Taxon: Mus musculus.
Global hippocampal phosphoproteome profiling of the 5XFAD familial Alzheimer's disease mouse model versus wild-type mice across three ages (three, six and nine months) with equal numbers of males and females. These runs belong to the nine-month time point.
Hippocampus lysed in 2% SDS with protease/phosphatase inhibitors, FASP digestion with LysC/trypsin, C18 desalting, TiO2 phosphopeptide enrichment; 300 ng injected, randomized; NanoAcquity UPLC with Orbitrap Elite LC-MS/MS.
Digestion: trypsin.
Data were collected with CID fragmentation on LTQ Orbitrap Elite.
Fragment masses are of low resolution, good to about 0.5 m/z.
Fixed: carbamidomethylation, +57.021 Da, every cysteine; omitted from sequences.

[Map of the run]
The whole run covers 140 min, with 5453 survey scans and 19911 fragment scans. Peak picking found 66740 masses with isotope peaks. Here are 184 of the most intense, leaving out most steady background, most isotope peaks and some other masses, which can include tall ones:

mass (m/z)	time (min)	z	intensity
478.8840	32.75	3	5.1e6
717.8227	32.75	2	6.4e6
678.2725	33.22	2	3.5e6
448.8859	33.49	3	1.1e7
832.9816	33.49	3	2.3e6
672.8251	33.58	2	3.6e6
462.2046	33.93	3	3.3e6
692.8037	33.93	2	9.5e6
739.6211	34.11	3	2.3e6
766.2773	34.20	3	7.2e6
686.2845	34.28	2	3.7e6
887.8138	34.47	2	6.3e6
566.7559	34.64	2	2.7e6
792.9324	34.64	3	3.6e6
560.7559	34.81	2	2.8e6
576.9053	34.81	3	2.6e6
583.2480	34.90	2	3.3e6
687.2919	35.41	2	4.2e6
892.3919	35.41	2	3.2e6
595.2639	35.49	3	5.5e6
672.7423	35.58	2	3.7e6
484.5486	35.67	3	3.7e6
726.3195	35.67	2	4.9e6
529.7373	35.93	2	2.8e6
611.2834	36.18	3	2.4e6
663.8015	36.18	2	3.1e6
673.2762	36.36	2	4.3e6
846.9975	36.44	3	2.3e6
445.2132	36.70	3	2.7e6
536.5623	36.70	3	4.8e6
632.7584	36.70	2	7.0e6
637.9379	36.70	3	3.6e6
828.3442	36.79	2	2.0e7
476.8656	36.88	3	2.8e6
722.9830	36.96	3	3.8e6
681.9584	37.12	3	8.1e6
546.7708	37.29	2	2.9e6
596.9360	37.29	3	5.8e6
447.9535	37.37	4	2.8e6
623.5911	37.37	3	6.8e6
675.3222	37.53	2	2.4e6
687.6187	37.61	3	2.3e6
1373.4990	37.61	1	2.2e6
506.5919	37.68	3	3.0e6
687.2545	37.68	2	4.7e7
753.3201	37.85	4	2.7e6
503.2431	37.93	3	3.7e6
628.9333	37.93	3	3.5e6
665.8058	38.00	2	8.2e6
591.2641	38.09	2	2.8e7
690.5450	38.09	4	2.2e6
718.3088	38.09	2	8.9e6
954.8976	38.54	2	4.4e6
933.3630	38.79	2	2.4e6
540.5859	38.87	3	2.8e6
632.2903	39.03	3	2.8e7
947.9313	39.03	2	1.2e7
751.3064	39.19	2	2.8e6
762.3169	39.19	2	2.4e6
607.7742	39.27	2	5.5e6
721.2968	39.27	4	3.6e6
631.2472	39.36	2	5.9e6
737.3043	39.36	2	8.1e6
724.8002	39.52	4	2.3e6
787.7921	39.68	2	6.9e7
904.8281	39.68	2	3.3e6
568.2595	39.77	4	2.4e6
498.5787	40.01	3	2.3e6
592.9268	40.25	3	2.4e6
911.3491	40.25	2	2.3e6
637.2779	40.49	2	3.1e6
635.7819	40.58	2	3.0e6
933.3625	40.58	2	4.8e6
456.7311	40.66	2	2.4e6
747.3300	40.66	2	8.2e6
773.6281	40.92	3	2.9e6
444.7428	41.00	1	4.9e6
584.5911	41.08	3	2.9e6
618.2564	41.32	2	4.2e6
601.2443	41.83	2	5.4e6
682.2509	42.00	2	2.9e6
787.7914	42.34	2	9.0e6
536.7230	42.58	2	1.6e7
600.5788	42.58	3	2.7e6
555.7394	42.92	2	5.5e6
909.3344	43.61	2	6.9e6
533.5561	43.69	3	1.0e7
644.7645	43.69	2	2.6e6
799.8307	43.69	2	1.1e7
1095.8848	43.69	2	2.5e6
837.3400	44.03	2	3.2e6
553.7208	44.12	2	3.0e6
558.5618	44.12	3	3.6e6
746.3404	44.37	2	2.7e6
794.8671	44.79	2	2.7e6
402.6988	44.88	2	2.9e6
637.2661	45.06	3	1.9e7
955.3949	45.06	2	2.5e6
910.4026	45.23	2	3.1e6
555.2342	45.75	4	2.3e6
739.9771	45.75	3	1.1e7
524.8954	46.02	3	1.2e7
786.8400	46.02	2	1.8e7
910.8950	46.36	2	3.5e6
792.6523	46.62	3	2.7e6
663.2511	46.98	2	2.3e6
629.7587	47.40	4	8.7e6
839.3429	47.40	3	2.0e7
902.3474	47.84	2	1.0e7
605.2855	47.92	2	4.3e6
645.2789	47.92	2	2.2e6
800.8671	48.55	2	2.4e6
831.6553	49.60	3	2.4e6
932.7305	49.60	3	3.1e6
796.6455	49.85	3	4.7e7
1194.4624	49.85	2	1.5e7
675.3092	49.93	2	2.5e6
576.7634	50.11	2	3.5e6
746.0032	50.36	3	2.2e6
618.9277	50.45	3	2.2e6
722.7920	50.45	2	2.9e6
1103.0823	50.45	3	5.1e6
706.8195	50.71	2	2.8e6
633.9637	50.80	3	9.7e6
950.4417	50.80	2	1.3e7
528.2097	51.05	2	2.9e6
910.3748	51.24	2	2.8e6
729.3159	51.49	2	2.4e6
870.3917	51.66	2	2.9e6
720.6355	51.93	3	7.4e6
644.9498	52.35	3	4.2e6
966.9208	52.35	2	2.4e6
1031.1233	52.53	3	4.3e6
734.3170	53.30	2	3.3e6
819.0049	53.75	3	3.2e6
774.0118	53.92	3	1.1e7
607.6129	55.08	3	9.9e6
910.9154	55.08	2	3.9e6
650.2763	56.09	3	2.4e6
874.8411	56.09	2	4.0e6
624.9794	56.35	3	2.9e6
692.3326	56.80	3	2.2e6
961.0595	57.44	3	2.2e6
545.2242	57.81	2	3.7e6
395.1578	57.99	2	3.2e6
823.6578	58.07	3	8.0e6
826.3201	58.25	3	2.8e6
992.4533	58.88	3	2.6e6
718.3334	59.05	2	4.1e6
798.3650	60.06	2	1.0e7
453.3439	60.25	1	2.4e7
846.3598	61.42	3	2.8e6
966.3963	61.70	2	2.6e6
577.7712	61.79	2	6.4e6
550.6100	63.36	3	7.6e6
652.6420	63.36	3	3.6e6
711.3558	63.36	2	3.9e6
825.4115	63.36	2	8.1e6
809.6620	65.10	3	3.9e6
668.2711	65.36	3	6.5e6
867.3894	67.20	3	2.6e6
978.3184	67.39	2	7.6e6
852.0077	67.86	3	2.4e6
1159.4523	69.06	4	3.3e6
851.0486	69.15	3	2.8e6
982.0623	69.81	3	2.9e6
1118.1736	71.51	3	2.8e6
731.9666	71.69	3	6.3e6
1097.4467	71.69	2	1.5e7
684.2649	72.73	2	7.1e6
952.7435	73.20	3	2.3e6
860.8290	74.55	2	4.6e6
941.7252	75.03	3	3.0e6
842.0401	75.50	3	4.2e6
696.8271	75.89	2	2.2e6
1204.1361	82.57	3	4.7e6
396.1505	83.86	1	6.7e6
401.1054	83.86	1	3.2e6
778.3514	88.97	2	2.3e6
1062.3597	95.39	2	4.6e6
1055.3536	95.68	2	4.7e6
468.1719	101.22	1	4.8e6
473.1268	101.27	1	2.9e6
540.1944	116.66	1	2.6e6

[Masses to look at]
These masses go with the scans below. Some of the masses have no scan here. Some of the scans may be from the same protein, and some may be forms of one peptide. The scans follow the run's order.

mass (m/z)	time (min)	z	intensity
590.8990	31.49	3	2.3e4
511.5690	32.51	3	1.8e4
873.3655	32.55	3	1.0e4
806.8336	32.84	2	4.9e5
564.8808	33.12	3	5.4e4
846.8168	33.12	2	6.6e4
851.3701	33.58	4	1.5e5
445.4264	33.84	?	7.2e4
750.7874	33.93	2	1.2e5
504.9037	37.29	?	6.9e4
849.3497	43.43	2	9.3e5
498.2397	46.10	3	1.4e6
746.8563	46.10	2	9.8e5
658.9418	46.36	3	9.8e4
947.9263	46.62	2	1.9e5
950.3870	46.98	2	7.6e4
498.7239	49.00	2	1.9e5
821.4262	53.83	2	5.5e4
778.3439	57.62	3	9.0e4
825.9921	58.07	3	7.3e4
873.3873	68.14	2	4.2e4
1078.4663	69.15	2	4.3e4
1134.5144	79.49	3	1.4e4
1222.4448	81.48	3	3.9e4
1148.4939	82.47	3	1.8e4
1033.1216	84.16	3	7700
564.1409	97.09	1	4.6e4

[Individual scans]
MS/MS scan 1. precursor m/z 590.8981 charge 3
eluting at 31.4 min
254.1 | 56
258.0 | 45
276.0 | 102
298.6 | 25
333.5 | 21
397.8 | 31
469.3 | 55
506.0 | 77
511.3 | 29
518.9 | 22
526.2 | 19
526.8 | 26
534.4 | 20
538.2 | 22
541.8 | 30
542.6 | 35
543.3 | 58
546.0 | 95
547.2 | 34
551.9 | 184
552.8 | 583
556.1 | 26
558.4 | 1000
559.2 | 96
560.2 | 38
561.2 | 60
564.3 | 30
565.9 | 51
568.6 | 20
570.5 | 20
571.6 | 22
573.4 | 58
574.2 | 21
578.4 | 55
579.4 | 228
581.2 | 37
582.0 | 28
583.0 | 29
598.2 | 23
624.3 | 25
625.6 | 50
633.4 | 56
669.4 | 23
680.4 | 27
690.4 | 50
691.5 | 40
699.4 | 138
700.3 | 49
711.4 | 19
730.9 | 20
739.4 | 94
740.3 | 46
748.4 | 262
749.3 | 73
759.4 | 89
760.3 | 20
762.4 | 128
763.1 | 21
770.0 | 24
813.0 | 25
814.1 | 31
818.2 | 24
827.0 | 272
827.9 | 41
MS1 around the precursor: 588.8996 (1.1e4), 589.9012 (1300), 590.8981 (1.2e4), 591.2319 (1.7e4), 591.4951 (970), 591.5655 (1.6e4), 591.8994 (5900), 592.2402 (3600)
Interpreted peaks: y2 = 276.0 | y12 2+ = 759.4 | b2 = 254.1 | b12 2+ = 748.4 | b7-H3PO4 2+ = 397.8 | b9-H3PO4 2+ = 526.8 | b12-H3PO4 2+ = 699.4 | b12-H2O 2+ = 739.4 | precursor-H3PO4 3+ = 558.4
Rank 1: RPARDS[Phospho]EEEDDDEK, near certain, 99%
Source protein: Transmembrane protein 132D (Tmem132d, Q76HP3)

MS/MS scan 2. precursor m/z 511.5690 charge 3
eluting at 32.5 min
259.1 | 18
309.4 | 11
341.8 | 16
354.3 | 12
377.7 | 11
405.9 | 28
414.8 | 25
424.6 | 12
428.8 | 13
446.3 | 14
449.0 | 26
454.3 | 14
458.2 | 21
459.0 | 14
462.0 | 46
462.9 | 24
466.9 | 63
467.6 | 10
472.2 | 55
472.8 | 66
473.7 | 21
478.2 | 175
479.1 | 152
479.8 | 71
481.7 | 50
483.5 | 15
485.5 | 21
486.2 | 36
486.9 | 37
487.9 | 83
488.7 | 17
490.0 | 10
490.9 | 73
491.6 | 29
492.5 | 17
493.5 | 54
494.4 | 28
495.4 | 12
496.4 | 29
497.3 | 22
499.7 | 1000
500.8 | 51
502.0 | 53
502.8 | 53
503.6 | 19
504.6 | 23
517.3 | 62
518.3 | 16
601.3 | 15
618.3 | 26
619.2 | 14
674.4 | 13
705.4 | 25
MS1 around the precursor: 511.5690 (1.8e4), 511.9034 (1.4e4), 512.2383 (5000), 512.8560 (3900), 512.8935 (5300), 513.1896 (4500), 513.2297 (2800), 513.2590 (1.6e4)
Interpreted peaks: y5 = 517.3 | y6 = 618.3 | y7 = 705.4 | b8 2+ = 414.8 | b9 2+ = 458.2 | b10-H2O 2+ = 499.7 | y5 iso1 = 518.3
Rank 1: HDTSASTQSTPASSR, very likely, 90%
Source protein: Spectrin beta chain, non-erythrocytic 1 (Sptbn1, Q62261)

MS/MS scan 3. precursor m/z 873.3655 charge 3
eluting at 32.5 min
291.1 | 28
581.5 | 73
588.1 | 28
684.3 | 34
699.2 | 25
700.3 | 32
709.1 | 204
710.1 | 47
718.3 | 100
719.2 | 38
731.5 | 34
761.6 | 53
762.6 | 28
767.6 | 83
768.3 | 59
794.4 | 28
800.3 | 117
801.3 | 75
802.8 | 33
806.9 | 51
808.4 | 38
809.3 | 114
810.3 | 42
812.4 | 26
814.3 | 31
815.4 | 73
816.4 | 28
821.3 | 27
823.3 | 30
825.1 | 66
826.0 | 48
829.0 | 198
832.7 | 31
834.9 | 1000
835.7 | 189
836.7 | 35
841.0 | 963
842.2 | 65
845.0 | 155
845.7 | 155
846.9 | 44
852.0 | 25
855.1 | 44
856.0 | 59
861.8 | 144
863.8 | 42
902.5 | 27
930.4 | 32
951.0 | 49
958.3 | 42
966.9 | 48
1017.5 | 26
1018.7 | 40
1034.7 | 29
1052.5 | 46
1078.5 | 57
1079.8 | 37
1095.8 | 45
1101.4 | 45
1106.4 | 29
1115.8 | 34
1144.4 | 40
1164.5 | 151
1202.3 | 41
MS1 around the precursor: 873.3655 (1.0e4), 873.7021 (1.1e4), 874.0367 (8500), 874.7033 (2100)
Interpreted peaks: y3 = 291.1 | y8 = 718.3 | y13 2+ = 581.5 | y19 2+ = 845.0 | y21 2+ = 966.9 | b8 = 930.4 | b11 = 1202.3 | b22 2+ = 1078.5 | b24 2+ = 1164.5 | b6-H3PO4 = 588.1 | b17-H3PO4 2+ = 809.3 | b24-H3PO4 2+ = 1115.8 | y16 2+ or b15-H3PO4 2+ = 709.1 | precursor-H3PO4 3+ = 841.0 | y8 iso1 = 719.2
Rank 1: SDQSS[Phospho]TEDSGKPTGGNSGKPTGGDSGK, toss-up, 40% / SDQS[Phospho]STEDSGKPTGGNSGKPTGGDSGK, long shot, 35% / SDQSST[Phospho]EDSGKPTGGNSGKPTGGDSGK, long shot, 10% / S[Phospho]DQSSTEDSGKPTGGNSGKPTGGDSGK, long shot, 5%
Localization is not certain.
Source protein: Trans-Golgi network integral membrane protein 1 (Tgoln1, Q62313) (or a close relative)

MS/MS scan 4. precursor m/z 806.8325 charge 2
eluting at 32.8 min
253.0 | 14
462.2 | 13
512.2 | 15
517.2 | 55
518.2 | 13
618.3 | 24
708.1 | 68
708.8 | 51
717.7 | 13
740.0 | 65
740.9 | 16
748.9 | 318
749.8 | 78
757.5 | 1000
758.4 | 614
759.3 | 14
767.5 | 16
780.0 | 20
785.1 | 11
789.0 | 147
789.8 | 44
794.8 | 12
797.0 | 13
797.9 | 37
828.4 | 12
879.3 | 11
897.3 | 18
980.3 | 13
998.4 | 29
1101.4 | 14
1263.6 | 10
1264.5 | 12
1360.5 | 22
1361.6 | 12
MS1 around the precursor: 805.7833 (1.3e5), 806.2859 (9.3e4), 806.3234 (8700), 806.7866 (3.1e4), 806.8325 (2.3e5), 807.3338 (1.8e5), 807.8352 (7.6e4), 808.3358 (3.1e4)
Interpreted peaks: y5 = 517.2 | y6 = 618.3 | y13 = 1360.5 | b2 = 253.0 | b5 = 512.2 | b12 = 1264.5 | b9-H3PO4 = 897.3 | b10-H3PO4 = 998.4 | precursor-H3PO4 2+ = 757.5 | precursor-H2O 2+ = 797.9 | y5 iso1 = 518.2 | y13 iso1 = 1361.6
Rank 1: HDTSASTQS[Phospho]TPASSR, likely, 75% / HDTSASTQST[Phospho]PASSR, long shot, 10% / something else, long shot, 15%
Localization is not certain.
Source protein: Spectrin beta chain, non-erythrocytic 1 (Sptbn1, Q62261)

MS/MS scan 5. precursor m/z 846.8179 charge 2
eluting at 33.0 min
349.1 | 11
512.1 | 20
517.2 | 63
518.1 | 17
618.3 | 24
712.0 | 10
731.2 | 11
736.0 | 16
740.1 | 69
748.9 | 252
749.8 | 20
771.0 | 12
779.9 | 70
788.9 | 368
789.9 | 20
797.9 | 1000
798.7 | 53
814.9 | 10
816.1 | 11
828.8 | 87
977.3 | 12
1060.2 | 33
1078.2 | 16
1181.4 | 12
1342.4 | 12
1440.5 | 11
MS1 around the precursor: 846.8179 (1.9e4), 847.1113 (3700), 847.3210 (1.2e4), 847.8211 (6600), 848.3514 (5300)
Interpreted peaks: y3 = 349.1 | y5 = 517.2 | y6 = 618.3 | y13-H3PO4 = 1342.4 | b9-H3PO4 = 977.3 | precursor-H3PO4 2+ = 797.9 | y5 iso1 = 518.1
Rank 1: HDTSAS[Phospho]TQS[Phospho]TPASSR, toss-up, 40% / HDTSAST[Phospho]QS[Phospho]TPASSR, long shot, 20% / HDTSAS[Phospho]T[Phospho]QSTPASSR, long shot, 10% / something else, long shot, 30%
Localization is not certain.
Source protein: Spectrin beta chain, non-erythrocytic 1 (Sptbn1, Q62261), if the peptide is right

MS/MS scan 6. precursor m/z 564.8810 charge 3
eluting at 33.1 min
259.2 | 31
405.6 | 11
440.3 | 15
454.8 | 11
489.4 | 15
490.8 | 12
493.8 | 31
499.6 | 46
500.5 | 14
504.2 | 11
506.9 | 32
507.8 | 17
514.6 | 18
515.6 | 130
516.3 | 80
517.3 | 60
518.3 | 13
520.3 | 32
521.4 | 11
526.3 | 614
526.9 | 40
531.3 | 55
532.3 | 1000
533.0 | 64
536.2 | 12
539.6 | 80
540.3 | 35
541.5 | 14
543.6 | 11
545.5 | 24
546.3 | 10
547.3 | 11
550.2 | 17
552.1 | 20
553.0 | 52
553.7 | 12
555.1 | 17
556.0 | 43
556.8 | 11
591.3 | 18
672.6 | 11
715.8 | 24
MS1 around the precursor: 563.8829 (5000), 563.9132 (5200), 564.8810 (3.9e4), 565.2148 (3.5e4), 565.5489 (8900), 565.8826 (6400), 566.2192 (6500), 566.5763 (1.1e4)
Interpreted peaks: y5 2+ = 259.2 | b10-H3PO4 2+ = 539.6 | precursor-H3PO4 3+ = 532.3
Rank 1: HDTSAS[Phospho]TQST[Phospho]PASSR, long shot, 20% / HDTSAS[Phospho]TQS[Phospho]TPASSR, long shot, 15% / HDTS[Phospho]ASTQST[Phospho]PASSR, long shot, 15% / HDTS[Phospho]ASTQS[Phospho]TPASSR, long shot, 10% / something else, toss-up, 40%
Localization is not certain.
Source protein: Spectrin beta chain, non-erythrocytic 1 (Sptbn1, Q62261), if the peptide is right

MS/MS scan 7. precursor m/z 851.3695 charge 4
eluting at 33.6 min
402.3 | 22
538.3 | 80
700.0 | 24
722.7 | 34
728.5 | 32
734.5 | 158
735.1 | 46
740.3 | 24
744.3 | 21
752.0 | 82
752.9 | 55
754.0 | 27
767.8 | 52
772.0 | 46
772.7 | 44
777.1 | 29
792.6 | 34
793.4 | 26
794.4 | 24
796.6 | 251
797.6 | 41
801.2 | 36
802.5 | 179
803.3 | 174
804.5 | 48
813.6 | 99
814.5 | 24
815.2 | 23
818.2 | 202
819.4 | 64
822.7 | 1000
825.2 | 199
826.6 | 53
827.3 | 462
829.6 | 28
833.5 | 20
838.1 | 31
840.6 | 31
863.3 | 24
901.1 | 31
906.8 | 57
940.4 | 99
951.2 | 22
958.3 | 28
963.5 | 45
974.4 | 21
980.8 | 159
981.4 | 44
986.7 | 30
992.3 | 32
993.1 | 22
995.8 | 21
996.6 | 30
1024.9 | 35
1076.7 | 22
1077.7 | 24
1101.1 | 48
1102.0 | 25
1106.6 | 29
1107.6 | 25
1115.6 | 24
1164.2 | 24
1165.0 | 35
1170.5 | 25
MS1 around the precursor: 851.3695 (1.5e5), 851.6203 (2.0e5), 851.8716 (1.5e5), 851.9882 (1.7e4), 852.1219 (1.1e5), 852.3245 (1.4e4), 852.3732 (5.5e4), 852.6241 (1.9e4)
Interpreted peaks: y16 2+ = 752.0 | y24 2+ = 1101.1 | y24 3+ = 734.5 | y27 3+ = 825.2 | y30 3+ = 940.4 | b7 = 815.2 | b18-H3PO4 2+ = 838.1 | b24-H3PO4 2+ = 1115.6 | y11 2+ or y17-H2O 3+ = 538.3 | precursor-H3PO4 4+ = 827.3
Rank 1: S[Phospho]DQSSTEDSGKPTGGNSGKPTGGDSGKPTEAGSNK, long shot, 20% / SDQS[Phospho]STEDSGKPTGGNSGKPTGGDSGKPTEAGSNK, long shot, 20% / SDQSS[Phospho]TEDSGKPTGGNSGKPTGGDSGKPTEAGSNK, long shot, 20% / SDQSSTEDS[Phospho]GKPTGGNSGKPTGGDSGKPTEAGSNK, long shot, 15% / something else, long shot, 25%
Localization is not certain.
Source protein: Trans-Golgi network integral membrane protein 1 (Tgoln1, Q62313), if the peptide is right

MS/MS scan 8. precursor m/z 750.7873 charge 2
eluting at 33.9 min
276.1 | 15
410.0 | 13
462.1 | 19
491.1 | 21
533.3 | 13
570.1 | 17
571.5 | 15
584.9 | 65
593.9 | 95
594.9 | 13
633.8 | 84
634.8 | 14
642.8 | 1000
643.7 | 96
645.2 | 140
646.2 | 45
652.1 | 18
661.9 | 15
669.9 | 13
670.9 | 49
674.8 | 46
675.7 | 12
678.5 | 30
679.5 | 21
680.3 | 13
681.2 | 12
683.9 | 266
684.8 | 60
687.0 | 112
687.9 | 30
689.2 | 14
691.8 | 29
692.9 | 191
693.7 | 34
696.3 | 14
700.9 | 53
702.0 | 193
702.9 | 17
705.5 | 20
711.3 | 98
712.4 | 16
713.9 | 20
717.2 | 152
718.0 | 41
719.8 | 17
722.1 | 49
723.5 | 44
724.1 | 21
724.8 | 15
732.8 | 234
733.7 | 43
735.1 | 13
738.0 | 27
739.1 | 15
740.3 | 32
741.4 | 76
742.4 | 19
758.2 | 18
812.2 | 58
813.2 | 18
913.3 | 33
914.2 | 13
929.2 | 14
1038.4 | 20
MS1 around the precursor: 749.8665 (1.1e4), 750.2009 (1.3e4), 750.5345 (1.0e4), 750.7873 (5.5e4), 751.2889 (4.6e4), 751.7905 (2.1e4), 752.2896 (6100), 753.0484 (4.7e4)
Interpreted peaks: y4 = 491.1 | y6 = 645.2 | y7 = 812.2 | y8 = 913.3 | y12 2+ = 642.8 | y12-H3PO4 2+ = 593.9 | y12-H2O 2+ = 633.8 | precursor-H3PO4 2+ = 702.0 | y6 iso1 = 646.2 | y7 iso1 = 813.2 | y8 iso1 = 914.2
Rank 1: ESPGGCTS[Phospho]PGSQEK, near certain, 98%
Source protein: Microtubule-associated protein 9 (Map9, Q3TRR0)

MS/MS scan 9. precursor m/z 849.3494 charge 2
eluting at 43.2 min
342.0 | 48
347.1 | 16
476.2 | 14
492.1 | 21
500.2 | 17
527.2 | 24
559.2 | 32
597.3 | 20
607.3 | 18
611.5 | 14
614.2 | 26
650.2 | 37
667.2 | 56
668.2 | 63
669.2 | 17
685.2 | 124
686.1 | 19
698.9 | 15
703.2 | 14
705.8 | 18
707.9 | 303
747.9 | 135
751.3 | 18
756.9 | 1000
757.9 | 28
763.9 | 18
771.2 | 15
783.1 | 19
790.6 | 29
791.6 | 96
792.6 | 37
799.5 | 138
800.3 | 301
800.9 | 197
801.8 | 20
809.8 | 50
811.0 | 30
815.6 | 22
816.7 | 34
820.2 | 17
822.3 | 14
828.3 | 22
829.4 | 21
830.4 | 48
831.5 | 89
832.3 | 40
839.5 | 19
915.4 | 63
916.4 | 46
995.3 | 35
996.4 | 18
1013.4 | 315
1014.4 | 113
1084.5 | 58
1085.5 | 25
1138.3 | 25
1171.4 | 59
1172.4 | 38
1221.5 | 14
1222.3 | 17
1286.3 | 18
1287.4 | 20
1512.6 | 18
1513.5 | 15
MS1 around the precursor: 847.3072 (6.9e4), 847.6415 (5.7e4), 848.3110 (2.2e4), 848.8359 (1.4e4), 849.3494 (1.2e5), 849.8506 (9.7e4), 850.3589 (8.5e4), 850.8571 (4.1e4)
Interpreted peaks: y4 = 476.2 | y9 = 1013.4 | y10 = 1084.5 | y11 = 1171.4 | y14 2+ = 756.9 | b5 = 527.2 | b6 = 614.2 | b7 = 685.2 | y9-H3PO4 = 915.4 | y14-H3PO4 2+ = 707.9 | y14-H2O 2+ = 747.9 | b7-H2O = 667.2 | b7-NH3 = 668.2 | precursor-H3PO4 2+ = 800.3 | b7-NH3 iso1 = 669.2 | b7 iso1 = 686.1 | y9 iso1 = 1014.4 | y10 iso1 = 1085.5 | y11 iso1 = 1172.4
Rank 1: NAPEDSAPSGS[Phospho]EESLK, likely, 75% / NAPEDSAPS[Phospho]GSEESLK, long shot, 25%
Localization is not certain.
Source protein: Receptor-type tyrosine-protein phosphatase zeta (Ptprz1, B9EKR1)

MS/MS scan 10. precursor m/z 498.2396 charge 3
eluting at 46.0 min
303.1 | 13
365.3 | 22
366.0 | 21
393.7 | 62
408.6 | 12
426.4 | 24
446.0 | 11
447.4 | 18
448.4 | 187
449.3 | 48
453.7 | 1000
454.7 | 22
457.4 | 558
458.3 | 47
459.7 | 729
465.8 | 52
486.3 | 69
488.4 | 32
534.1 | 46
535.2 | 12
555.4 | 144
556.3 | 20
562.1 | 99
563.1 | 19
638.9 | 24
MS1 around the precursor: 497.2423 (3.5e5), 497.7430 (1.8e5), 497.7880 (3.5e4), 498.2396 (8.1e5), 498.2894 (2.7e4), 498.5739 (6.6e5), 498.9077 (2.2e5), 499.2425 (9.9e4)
Interpreted peaks: y6 2+ = 365.3 | y8 2+ = 457.4 | y10 2+ = 555.4 | y11 2+ = 638.9 | y8-H2O 2+ = 448.4 | b5-H2O = 562.1 | b5-H2O iso1 = 563.1
Rank 1: ESS[Phospho]PVPSPTLDRK, very likely, 90% / ES[Phospho]SPVPSPTLDRK, long shot, 5%
Localization is not certain.
Source protein: Spectrin beta chain, non-erythrocytic 1 (Sptbn1, Q62261)

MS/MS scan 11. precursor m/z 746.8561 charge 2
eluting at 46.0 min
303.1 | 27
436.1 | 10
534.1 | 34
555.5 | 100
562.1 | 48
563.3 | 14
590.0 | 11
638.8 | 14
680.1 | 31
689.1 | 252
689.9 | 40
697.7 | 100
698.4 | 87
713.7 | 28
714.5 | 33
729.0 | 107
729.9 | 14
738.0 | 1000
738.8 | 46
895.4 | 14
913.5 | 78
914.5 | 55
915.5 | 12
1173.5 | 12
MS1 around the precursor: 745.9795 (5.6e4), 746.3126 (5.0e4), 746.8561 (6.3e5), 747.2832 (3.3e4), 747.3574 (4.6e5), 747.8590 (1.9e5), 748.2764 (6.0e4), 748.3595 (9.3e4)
Interpreted peaks: y2 = 303.1 | y6 = 729.0 | y8 = 913.5 | y10 2+ = 555.5 | b5-H2O = 562.1 | precursor-H3PO4 2+ = 697.7 | precursor-H2O 2+ = 738.0 | b5-H2O iso1 = 563.3 | y6 iso1 = 729.9 | y8 iso1 = 914.5
Rank 1: ESS[Phospho]PVPSPTLDRK, very likely, 90%
Source protein: Spectrin beta chain, non-erythrocytic 1 (Sptbn1, Q62261)

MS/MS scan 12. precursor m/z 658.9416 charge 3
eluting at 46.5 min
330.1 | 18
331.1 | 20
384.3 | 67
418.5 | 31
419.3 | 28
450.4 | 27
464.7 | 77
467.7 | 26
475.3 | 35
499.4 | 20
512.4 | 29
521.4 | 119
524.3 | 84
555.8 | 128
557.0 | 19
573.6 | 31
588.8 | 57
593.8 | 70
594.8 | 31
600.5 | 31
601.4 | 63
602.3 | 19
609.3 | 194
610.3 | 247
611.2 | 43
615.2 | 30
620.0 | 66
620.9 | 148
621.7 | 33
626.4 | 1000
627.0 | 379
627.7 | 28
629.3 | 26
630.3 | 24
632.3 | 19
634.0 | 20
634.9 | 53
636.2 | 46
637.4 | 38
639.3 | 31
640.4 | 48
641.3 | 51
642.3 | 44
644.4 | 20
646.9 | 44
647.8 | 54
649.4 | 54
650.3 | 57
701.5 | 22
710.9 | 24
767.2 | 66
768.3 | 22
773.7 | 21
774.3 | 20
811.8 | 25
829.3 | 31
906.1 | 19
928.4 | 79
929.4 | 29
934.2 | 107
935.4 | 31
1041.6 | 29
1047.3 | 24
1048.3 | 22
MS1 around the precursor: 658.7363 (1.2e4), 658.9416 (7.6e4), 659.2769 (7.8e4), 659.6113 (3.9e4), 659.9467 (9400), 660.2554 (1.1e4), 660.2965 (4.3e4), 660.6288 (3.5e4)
Interpreted peaks: y3 = 331.1 | y7 = 767.2 | y8 = 934.2 | y8 2+ = 467.7 | y9 = 1047.3 | y9 2+ = 524.3 | b7 = 829.3 | b8 = 928.4 | b9 = 1041.6 | b9 2+ = 521.4 | b10-H3PO4 2+ = 555.8 | b14-H3PO4 2+ = 773.7 | precursor-H3PO4 3+ = 626.4 | y7 iso1 = 768.3 | b8 iso1 = 929.4
Rank 1: SPERTEEVLS[Phospho]PDGS[Phospho]PSK, very likely, 85% / something else, long shot, 15%
Source protein: Gamma-adducin (Add3, Q9QYB5)

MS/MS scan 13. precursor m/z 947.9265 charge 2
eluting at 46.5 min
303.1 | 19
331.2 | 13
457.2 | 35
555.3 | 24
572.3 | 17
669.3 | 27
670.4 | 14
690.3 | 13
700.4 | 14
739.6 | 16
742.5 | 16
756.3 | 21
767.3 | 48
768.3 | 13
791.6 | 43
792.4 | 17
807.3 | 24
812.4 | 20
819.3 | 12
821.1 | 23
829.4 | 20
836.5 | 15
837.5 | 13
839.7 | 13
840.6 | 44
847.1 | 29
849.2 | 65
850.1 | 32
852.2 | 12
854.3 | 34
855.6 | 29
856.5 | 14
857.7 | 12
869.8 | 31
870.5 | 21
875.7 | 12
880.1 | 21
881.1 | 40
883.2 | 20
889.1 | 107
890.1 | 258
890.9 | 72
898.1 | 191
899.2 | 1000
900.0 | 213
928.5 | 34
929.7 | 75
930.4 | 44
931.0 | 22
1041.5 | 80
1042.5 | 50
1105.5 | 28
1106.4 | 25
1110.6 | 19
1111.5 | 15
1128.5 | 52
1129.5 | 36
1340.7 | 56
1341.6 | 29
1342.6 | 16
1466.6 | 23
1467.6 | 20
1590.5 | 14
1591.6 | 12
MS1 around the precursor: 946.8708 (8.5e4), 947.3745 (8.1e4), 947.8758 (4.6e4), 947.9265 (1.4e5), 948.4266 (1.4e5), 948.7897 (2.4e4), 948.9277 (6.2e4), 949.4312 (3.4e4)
Compared with scan 12, the neutral mass is about 79.96 Da lighter. The peaks in common include scan 12's b7, b8, b9, y3 and y7. Moved by the same mass: scan 12's y8 to 854.3.
Interpreted peaks: y3 = 331.2 | y5 = 555.3 | y7 = 767.3 | y8 = 854.3 | y14 2+ = 791.6 | b6 = 700.4 | b7 = 829.4 | b8 = 928.5 | b9 = 1041.5 | b10 = 1128.5 | b12 = 1340.7 | y5-H3PO4 = 457.2 | y6-H3PO4 = 572.3 | y7-H3PO4 = 669.3 | y8-H3PO4 = 756.3 | y16-H3PO4 2+ = 855.6 | b14-H3PO4 = 1466.6 | precursor-H3PO4 2+ = 899.2 | y7-H3PO4 iso1 = 670.4 | y7 iso1 = 768.3 | b9 iso1 = 1042.5 | b10 iso1 = 1129.5 | b12 iso1 = 1341.6 | b14-H3PO4 iso1 = 1467.6
Rank 1: SPERTEEVLSPDGS[Phospho]PSK, very likely, 95%
Source protein: Gamma-adducin (Add3, Q9QYB5)

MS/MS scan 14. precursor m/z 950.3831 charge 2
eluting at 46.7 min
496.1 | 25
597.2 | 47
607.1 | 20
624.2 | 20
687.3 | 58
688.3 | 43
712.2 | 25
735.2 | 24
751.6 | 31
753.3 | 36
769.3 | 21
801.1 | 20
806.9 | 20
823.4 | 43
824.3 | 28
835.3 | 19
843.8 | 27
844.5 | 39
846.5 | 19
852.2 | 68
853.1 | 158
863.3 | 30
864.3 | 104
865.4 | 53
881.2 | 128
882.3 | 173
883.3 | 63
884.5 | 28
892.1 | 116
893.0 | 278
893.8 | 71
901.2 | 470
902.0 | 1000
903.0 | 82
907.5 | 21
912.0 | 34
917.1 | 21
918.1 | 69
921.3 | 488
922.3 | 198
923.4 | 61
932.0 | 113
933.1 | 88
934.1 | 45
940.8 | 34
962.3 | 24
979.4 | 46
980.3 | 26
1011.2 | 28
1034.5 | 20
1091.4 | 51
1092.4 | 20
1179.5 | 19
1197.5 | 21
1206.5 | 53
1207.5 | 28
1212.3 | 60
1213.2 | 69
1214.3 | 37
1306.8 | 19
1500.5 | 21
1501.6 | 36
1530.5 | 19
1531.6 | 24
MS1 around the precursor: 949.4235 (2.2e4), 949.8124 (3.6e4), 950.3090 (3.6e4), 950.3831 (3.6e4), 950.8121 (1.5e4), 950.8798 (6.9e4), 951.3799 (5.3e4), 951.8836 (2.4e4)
Interpreted peaks: y4 = 496.1 | y5 = 624.2 | y6 = 753.3 | y8 = 921.3 | y9 = 1034.5 | y10 = 1091.4 | y13 = 1500.5 | y15 2+ = 864.3 | b9 = 979.4 | y8-H3PO4 = 823.4 | y14-H3PO4 = 1501.6 | b6-H3PO4 = 597.2 | b9-H3PO4 = 881.2 | b9-NH3 = 962.3 | b13-H3PO4 = 1306.8 | b15-H3PO4 = 1530.5 | precursor-H3PO4 2+ = 901.2 | y8 iso1 = 922.3 | b9 iso1 = 980.3 | y10 iso1 = 1092.4
Rank 1: GDQVS[Phospho]QNGLPAEQGS[Phospho]PR, near certain, 99%
Source protein: Spectrin beta chain, non-erythrocytic 1 (Sptbn1, Q62261)

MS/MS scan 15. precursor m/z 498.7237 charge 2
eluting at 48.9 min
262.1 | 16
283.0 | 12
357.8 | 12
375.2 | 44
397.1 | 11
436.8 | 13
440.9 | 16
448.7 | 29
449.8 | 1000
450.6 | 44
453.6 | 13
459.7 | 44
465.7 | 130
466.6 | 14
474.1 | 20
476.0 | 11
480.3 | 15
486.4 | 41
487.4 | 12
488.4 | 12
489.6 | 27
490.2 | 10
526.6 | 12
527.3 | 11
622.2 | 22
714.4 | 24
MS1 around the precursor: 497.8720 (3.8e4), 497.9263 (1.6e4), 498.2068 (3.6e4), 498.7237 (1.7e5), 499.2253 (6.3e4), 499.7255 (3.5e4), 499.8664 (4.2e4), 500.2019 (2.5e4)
Interpreted peaks: y3 = 375.2 | y6 = 714.4 | b5 = 622.2 | precursor-H3PO4 2+ = 449.8 | precursor-H2O 2+ = 489.6
Rank 1: DS[Phospho]PEILSR, near certain, 98%
Source protein: Alsin (Als2, Q920R0)

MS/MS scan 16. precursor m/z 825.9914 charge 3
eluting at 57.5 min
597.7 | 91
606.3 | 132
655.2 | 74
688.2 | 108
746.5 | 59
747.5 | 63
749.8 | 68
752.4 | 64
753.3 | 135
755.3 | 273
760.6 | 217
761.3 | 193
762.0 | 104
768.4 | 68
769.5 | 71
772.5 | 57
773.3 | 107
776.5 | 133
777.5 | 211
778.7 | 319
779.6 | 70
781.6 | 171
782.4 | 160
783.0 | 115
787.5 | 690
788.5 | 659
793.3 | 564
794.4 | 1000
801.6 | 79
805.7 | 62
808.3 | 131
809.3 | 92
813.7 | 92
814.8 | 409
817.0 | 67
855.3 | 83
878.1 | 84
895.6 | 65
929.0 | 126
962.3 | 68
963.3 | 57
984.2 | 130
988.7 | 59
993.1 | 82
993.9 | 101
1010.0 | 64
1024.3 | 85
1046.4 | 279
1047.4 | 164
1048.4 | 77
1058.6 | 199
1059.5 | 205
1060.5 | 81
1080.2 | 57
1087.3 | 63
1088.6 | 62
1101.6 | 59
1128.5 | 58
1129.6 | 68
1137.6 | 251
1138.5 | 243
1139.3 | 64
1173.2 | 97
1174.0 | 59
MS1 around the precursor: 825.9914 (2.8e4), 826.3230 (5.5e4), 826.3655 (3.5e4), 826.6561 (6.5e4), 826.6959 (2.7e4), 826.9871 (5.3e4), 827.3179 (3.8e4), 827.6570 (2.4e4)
Interpreted peaks: y15 2+ = 878.1 | y17 2+ = 993.1 | y18 2+ = 1058.6 | y21 2+ = 1173.2 | y6-H3PO4 = 768.4 | y20-H3PO4 2+ = 1088.6 | y20 2+ or y9 = 1137.6 | precursor-H3PO4 3+ = 793.3
Rank 1: MAGTMETSEMVNGAAEQRTS[Phospho]S[Phospho]K, long shot, 35% / MAGTMETSEMVNGAAEQRT[Phospho]SS[Phospho]K, long shot, 15% / MAGTMETSEMVNGAAEQRT[Phospho]S[Phospho]SK, long shot, 15% / MAGTMETS[Phospho]EMVNGAAEQRTSS[Phospho]K, long shot, 5% / something else, long shot, 30%
Localization is not certain.
Source protein: Spectrin beta chain, non-erythrocytic 1 (Sptbn1, Q62261), if the peptide is right

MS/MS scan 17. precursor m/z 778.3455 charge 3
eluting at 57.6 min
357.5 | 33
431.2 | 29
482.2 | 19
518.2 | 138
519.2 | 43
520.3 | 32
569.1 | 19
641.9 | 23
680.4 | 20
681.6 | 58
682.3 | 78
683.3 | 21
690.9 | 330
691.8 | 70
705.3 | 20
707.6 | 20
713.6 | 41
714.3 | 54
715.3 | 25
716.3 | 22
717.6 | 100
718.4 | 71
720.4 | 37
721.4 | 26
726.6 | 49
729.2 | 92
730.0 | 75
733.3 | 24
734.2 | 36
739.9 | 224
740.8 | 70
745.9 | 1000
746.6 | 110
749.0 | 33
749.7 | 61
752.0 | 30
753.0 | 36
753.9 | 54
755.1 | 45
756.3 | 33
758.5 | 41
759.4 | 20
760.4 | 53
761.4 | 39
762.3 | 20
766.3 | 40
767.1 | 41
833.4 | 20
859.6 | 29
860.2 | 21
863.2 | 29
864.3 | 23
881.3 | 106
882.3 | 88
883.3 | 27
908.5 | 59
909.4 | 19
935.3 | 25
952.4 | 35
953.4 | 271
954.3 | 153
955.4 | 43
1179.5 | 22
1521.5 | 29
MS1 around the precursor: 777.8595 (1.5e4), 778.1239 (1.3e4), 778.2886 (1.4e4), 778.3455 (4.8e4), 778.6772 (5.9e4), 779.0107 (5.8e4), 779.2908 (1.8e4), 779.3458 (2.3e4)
Interpreted peaks: y3 = 431.2 | y4 = 518.2 | y6 = 714.3 | y7 = 881.3 | y8 = 952.4 | y12 2+ = 690.9 | b10 = 953.4 | b12 = 1179.5 | b18 2+ = 908.5 | y7-H2O = 863.2 | y12-H3PO4 2+ = 641.9 | b16-H3PO4 = 1521.5 | precursor-H3PO4 3+ = 745.9 | y4 iso1 = 519.2 | y6 iso1 = 715.3 | b10 iso1 = 954.3
Rank 1: PVGPVMDDAAPEDSAS[Phospho]PVSQQR, very likely, 90% / PVGPVMDDAAPEDS[Phospho]ASPVSQQR, long shot, 10%
Localization is not certain.
Source protein: TP53-binding protein 1 (Tp53bp1, P70399)

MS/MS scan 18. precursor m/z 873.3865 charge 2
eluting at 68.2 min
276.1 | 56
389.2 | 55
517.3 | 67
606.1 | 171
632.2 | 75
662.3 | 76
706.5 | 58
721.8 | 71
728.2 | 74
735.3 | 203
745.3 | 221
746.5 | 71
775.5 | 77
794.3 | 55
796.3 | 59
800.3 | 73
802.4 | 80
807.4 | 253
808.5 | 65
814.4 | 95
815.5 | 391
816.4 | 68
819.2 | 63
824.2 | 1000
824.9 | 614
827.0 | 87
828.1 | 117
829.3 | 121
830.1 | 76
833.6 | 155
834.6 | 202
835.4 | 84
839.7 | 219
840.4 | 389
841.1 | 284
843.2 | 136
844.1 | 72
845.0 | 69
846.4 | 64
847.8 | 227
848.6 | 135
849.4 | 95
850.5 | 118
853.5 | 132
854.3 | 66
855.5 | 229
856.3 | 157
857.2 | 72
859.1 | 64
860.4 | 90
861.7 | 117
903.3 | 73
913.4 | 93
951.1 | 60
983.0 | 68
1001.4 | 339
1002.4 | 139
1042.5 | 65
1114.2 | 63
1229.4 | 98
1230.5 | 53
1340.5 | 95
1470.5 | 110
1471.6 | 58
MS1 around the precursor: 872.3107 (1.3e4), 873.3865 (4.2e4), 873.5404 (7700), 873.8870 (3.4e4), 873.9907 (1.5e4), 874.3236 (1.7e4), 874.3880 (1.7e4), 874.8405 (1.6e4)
Interpreted peaks: y6 = 735.3 | y8 = 1001.4 | y10 = 1229.4 | y12 = 1470.5 | b2 = 276.1 | b3 = 389.2 | b4 = 517.3 | b5 = 632.2 | b6 = 745.3 | y8-H3PO4 = 903.3 | y11-NH3 = 1340.5 | b6-NH3 = 728.2 | b7-H3PO4 = 814.4 | b8-H3PO4 = 913.4 | b9-H3PO4 = 1042.5 | y5 or y10-H2O 2+ = 606.1 | precursor-H3PO4 2+ = 824.2 | b6 iso1 = 746.5 | y8 iso1 = 1002.4 | y10 iso1 = 1230.5 | y12 iso1 = 1471.6
Rank 1: FQIQDIS[Phospho]VETEDNK, near certain, 99%
Source protein: Spectrin beta chain, non-erythrocytic 1 (Sptbn1, Q62261)

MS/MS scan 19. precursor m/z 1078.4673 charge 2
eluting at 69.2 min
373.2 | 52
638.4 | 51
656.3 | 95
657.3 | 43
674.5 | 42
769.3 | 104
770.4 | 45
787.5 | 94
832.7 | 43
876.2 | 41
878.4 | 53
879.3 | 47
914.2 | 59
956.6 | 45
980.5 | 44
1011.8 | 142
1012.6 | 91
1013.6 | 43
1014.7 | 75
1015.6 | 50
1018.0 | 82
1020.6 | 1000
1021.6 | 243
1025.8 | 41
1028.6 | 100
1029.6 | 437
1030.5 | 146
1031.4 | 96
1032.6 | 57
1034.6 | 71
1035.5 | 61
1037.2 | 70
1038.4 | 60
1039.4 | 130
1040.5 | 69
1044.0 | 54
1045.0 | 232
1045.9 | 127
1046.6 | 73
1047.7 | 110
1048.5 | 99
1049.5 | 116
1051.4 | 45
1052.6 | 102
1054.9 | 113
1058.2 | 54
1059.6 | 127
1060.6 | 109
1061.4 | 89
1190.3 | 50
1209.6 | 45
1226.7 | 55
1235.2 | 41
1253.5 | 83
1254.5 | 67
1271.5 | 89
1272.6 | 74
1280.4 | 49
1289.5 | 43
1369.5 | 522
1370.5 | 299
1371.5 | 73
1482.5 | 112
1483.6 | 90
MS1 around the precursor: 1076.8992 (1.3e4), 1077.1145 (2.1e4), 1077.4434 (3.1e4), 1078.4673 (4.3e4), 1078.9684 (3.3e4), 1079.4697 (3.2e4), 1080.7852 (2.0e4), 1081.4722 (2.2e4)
Interpreted peaks: y11 = 1369.5 | y12 = 1482.5 | y14 2+ = 878.4 | y15 2+ = 914.2 | b7 = 787.5 | y11-H3PO4 = 1271.5 | b6-H2O = 656.3 | b7-H2O = 769.3 | b17-H3PO4 2+ = 956.6 | precursor-H3PO4 2+ = 1029.6 | b6-H2O iso1 = 657.3 | b7-H2O iso1 = 770.4 | y11 iso1 = 1370.5 | y12 iso1 = 1483.6
Rank 1: ISEASWLPEEHYSSS[Phospho]PEK, toss-up, 60% / ISEASWLPEEHYS[Phospho]SSPEK, long shot, 25% / ISEASWLPEEHYSS[Phospho]SPEK, long shot, 15%
Localization is not certain.
Source protein: DmX-like protein 1 (Dmxl1, Q6PNC0)

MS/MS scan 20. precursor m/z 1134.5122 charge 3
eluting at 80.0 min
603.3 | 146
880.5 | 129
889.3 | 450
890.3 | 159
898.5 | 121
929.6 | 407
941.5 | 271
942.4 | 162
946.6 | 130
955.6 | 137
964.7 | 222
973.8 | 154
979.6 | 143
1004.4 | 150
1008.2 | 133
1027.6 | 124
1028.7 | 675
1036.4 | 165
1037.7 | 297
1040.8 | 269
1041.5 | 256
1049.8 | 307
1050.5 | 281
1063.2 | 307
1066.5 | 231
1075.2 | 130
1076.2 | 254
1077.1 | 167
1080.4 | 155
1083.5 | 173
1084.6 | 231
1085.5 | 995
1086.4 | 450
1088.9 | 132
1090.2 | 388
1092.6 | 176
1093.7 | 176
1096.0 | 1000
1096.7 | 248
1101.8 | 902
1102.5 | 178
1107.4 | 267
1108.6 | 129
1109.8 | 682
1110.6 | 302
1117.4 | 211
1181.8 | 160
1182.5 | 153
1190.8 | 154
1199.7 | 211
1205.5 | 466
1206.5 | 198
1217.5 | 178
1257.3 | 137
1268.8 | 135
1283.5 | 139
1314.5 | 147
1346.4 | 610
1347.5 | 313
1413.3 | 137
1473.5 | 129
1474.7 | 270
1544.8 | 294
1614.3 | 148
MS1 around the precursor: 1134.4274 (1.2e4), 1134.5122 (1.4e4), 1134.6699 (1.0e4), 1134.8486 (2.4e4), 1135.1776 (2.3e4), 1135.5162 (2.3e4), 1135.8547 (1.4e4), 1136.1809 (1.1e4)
Interpreted peaks: y11 = 1205.5 | y11 2+ = 603.3 | y13 = 1473.5 | y17 2+ = 929.6 | y19 2+ = 1028.7 | y23 2+ = 1199.7 | y24 2+ = 1257.3 | b8 = 889.3 | b9 = 1004.4 | b12 = 1217.5 | b13 = 1346.4 | b15 = 1544.8 | y11-H3PO4 = 1107.4 | y14-H3PO4 = 1474.7 | y21-H3PO4 2+ = 1093.7 | b21-H3PO4 2+ = 1049.8 | y19-H3PO4 2+ or y18 2+ = 979.6 | b31 2+ or y31-H2O 2+ = 1614.3 | precursor-H3PO4 3+ = 1101.8 | b8 iso1 = 890.3 | y11 iso1 = 1206.5 | b13 iso1 = 1347.5
Rank 1: RDTSSNDIN[Deamidated]GGVEPTPSTVST[Phospho]PSPS[Phospho]ADLLGLR, likely, 80% / RDTSSN[Deamidated]DINGGVEPTPSTVST[Phospho]PSPS[Phospho]ADLLGLR, long shot, 10%
Source protein: AP-2 complex subunit alpha-1 (Ap2a1, P17426)

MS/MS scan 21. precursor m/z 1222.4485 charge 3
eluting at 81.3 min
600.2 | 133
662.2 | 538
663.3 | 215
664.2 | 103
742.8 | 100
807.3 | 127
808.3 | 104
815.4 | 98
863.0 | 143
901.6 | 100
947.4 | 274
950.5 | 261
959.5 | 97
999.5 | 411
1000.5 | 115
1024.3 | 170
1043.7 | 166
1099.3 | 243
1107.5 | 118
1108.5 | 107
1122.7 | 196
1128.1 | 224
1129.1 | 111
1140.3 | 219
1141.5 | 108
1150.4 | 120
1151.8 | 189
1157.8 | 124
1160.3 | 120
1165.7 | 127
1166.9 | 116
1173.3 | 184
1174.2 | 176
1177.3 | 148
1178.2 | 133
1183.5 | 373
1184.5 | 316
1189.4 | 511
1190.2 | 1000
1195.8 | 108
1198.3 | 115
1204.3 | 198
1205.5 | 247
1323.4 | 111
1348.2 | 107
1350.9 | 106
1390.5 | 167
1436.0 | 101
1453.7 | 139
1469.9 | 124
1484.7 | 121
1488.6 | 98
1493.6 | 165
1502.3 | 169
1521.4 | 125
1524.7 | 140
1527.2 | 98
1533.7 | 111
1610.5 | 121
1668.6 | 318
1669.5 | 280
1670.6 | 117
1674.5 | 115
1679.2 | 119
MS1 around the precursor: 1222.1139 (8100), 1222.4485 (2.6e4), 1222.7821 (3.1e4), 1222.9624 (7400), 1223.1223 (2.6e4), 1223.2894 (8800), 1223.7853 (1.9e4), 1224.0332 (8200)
Interpreted peaks: y6 = 662.2 | y17 2+ = 999.5 | y20 2+ = 1195.8 | y26 2+ = 1533.7 | b5 = 600.2 | b7 = 815.4 | b12 = 1390.5 | b13 = 1521.4 | b14 = 1668.6 | b28 2+ = 1674.5 | y10-H2O = 1140.3 | y26-H3PO4 2+ = 1484.7 | b21-H3PO4 2+ = 1205.5 | b25-H3PO4 2+ = 1453.7 | y17-H3PO4 2+ or y16 2+ = 950.5 | b25-H2O 2+ or a13 = 1493.6 | b26-H3PO4 2+ or b25 2+ = 1502.3 | precursor-H3PO4 3+ = 1190.2 | y6 iso1 = 663.3 | b14 iso1 = 1669.5
Rank 1: RDDNVNTSEDEDMFPIEMS[Phospho]SDEDT[Phospho]APMDGSR, toss-up, 50% / RDDNVNTSEDEDMFPIEMSS[Phospho]DEDT[Phospho]APMDGSR, long shot, 30% / RDDNVNTSEDEDMFPIEMS[Phospho]S[Phospho]DEDTAPMDGSR, long shot, 5%
Localization is not certain.
Source protein: phosphatidate phosphatase (Lpin1, A0A5F8MPG1)

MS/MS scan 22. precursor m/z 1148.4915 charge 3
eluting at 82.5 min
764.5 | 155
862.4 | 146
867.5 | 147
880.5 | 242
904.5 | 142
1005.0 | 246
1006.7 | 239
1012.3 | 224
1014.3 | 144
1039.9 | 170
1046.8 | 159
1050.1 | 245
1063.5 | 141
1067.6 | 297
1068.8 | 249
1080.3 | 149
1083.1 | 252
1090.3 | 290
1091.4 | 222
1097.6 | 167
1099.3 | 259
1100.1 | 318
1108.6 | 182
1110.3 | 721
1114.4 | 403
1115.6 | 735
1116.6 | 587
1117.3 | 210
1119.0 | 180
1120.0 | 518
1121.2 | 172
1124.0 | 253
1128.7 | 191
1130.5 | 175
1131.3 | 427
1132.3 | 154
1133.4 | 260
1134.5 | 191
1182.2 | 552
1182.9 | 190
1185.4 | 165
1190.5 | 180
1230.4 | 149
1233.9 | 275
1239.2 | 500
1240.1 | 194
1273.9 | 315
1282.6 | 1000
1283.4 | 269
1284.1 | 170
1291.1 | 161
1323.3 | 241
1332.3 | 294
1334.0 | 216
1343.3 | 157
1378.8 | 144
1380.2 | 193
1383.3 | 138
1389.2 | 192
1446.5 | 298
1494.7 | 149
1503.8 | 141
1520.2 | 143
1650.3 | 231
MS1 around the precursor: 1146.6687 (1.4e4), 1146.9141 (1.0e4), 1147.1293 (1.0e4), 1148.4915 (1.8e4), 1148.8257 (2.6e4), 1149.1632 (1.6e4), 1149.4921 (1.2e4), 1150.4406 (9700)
Interpreted peaks: y17 2+ = 1005.0 | y19 2+ = 1133.4 | y20 2+ = 1182.2 | y21 2+ = 1239.2 | y22 2+ = 1282.6 | y23 2+ = 1332.3 | y25 2+ = 1446.5 | b8 = 880.5 | b7-NH3 = 764.5 | b8-H2O = 862.4 | b10-H2O = 1063.5 | precursor-H3PO4 3+ = 1115.6
Rank 1: ENPVLDIVSNPEQS[Phospho]AVEQGDSNSS[Phospho]FNEHLK, long shot, 15% / ENPVLDIVSNPEQS[Phospho]AVEQGDSNS[Phospho]SFNEHLK, long shot, 15% / ENPVLDIVSNPEQSAVEQGDSNS[Phospho]S[Phospho]FNEHLK, long shot, 15% / ENPVLDIVSNPEQSAVEQGDS[Phospho]NSS[Phospho]FNEHLK, long shot, 15% / something else, toss-up, 40%
Localization is not certain.
Source protein: TP53-binding protein 1 (Tp53bp1, P70399), if the peptide is right

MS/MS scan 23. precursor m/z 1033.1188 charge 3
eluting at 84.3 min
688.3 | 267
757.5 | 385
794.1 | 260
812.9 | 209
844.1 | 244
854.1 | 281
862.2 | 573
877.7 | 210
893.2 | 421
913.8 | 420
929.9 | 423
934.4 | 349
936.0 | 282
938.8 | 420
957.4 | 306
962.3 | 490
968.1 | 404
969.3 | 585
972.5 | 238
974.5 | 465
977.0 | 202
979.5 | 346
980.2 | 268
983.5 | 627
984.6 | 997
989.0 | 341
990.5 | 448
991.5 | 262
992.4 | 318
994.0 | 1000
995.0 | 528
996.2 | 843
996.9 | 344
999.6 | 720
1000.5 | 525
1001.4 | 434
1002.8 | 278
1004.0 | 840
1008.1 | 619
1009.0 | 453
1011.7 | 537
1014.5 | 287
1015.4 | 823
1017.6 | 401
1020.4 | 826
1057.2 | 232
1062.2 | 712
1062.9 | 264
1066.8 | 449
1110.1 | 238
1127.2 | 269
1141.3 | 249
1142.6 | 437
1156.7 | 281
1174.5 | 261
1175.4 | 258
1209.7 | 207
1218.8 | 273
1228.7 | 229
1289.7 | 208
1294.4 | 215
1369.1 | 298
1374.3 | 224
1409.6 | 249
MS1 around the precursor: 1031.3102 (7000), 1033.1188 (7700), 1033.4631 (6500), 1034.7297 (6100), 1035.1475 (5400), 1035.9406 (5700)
Interpreted peaks: -
Rank 1: unidentified

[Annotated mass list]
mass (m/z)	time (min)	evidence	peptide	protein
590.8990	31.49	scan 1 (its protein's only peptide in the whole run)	RPARDS[Phospho]EEEDDDEK	Tmem132d (rests on one peptide)
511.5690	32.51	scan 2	HDTSASTQSTPASSR	Sptbn1
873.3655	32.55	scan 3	SDQSS[Phospho]TEDSGKPTGGNSGKPTGGDSGK (site uncertain)	Tgoln1 (or a close relative)
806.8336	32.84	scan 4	HDTSASTQS[Phospho]TPASSR (site uncertain)	Sptbn1
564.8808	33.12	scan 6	HDTSAS[Phospho]TQST[Phospho]PASSR (only a guess)	Sptbn1, if the peptide is right
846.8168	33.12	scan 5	HDTSAS[Phospho]TQS[Phospho]TPASSR (only a guess)	Sptbn1, if the peptide is right
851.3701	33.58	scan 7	S[Phospho]DQSSTEDSGKPTGGNSGKPTGGDSGKPTEAGSNK (only a guess)	Tgoln1, if the peptide is right
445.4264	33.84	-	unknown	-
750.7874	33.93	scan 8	ESPGGCTS[Phospho]PGSQEK	Map9
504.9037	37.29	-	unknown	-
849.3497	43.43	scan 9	NAPEDSAPSGS[Phospho]EESLK (site uncertain)	Ptprz1
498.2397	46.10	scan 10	ESS[Phospho]PVPSPTLDRK (site uncertain)	Sptbn1
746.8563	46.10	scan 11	ESS[Phospho]PVPSPTLDRK	Sptbn1
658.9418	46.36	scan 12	SPERTEEVLS[Phospho]PDGS[Phospho]PSK	Add3
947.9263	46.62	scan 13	SPERTEEVLSPDGS[Phospho]PSK	Add3
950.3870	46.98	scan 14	GDQVS[Phospho]QNGLPAEQGS[Phospho]PR	Sptbn1
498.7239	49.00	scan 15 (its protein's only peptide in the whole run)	DS[Phospho]PEILSR	Als2 (rests on one peptide)
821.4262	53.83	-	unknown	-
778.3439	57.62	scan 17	PVGPVMDDAAPEDSAS[Phospho]PVSQQR (site uncertain)	Tp53bp1
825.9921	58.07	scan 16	MAGTMETSEMVNGAAEQRTS[Phospho]S[Phospho]K (only a guess)	Sptbn1, if the peptide is right
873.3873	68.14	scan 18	FQIQDIS[Phospho]VETEDNK	Sptbn1
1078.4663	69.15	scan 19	ISEASWLPEEHYSSS[Phospho]PEK (site uncertain)	Dmxl1
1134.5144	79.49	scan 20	RDTSSNDIN[Deamidated]GGVEPTPSTVST[Phospho]PSPS[Phospho]ADLLGLR (uncertain)	Ap2a1
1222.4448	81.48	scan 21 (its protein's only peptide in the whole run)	RDDNVNTSEDEDMFPIEMS[Phospho]SDEDT[Phospho]APMDGSR (site uncertain)	Lpin1 (rests on one peptide)
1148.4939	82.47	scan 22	ENPVLDIVSNPEQS[Phospho]AVEQGDSNSS[Phospho]FNEHLK (only a guess)	Tp53bp1, if the peptide is right
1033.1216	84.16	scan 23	unknown	-
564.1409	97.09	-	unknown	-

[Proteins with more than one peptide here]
- Scans 2, 4, 10, 11, 14 and 18: 4 peptides of Spectrin beta chain, non-erythrocytic 1 (Sptbn1, Q62261). These scans cover residues 157-170, 2123-2139, 2162-2174 and 2310-2324 of its 2363 residues. Scans 5, 6 and 16 may belong here too.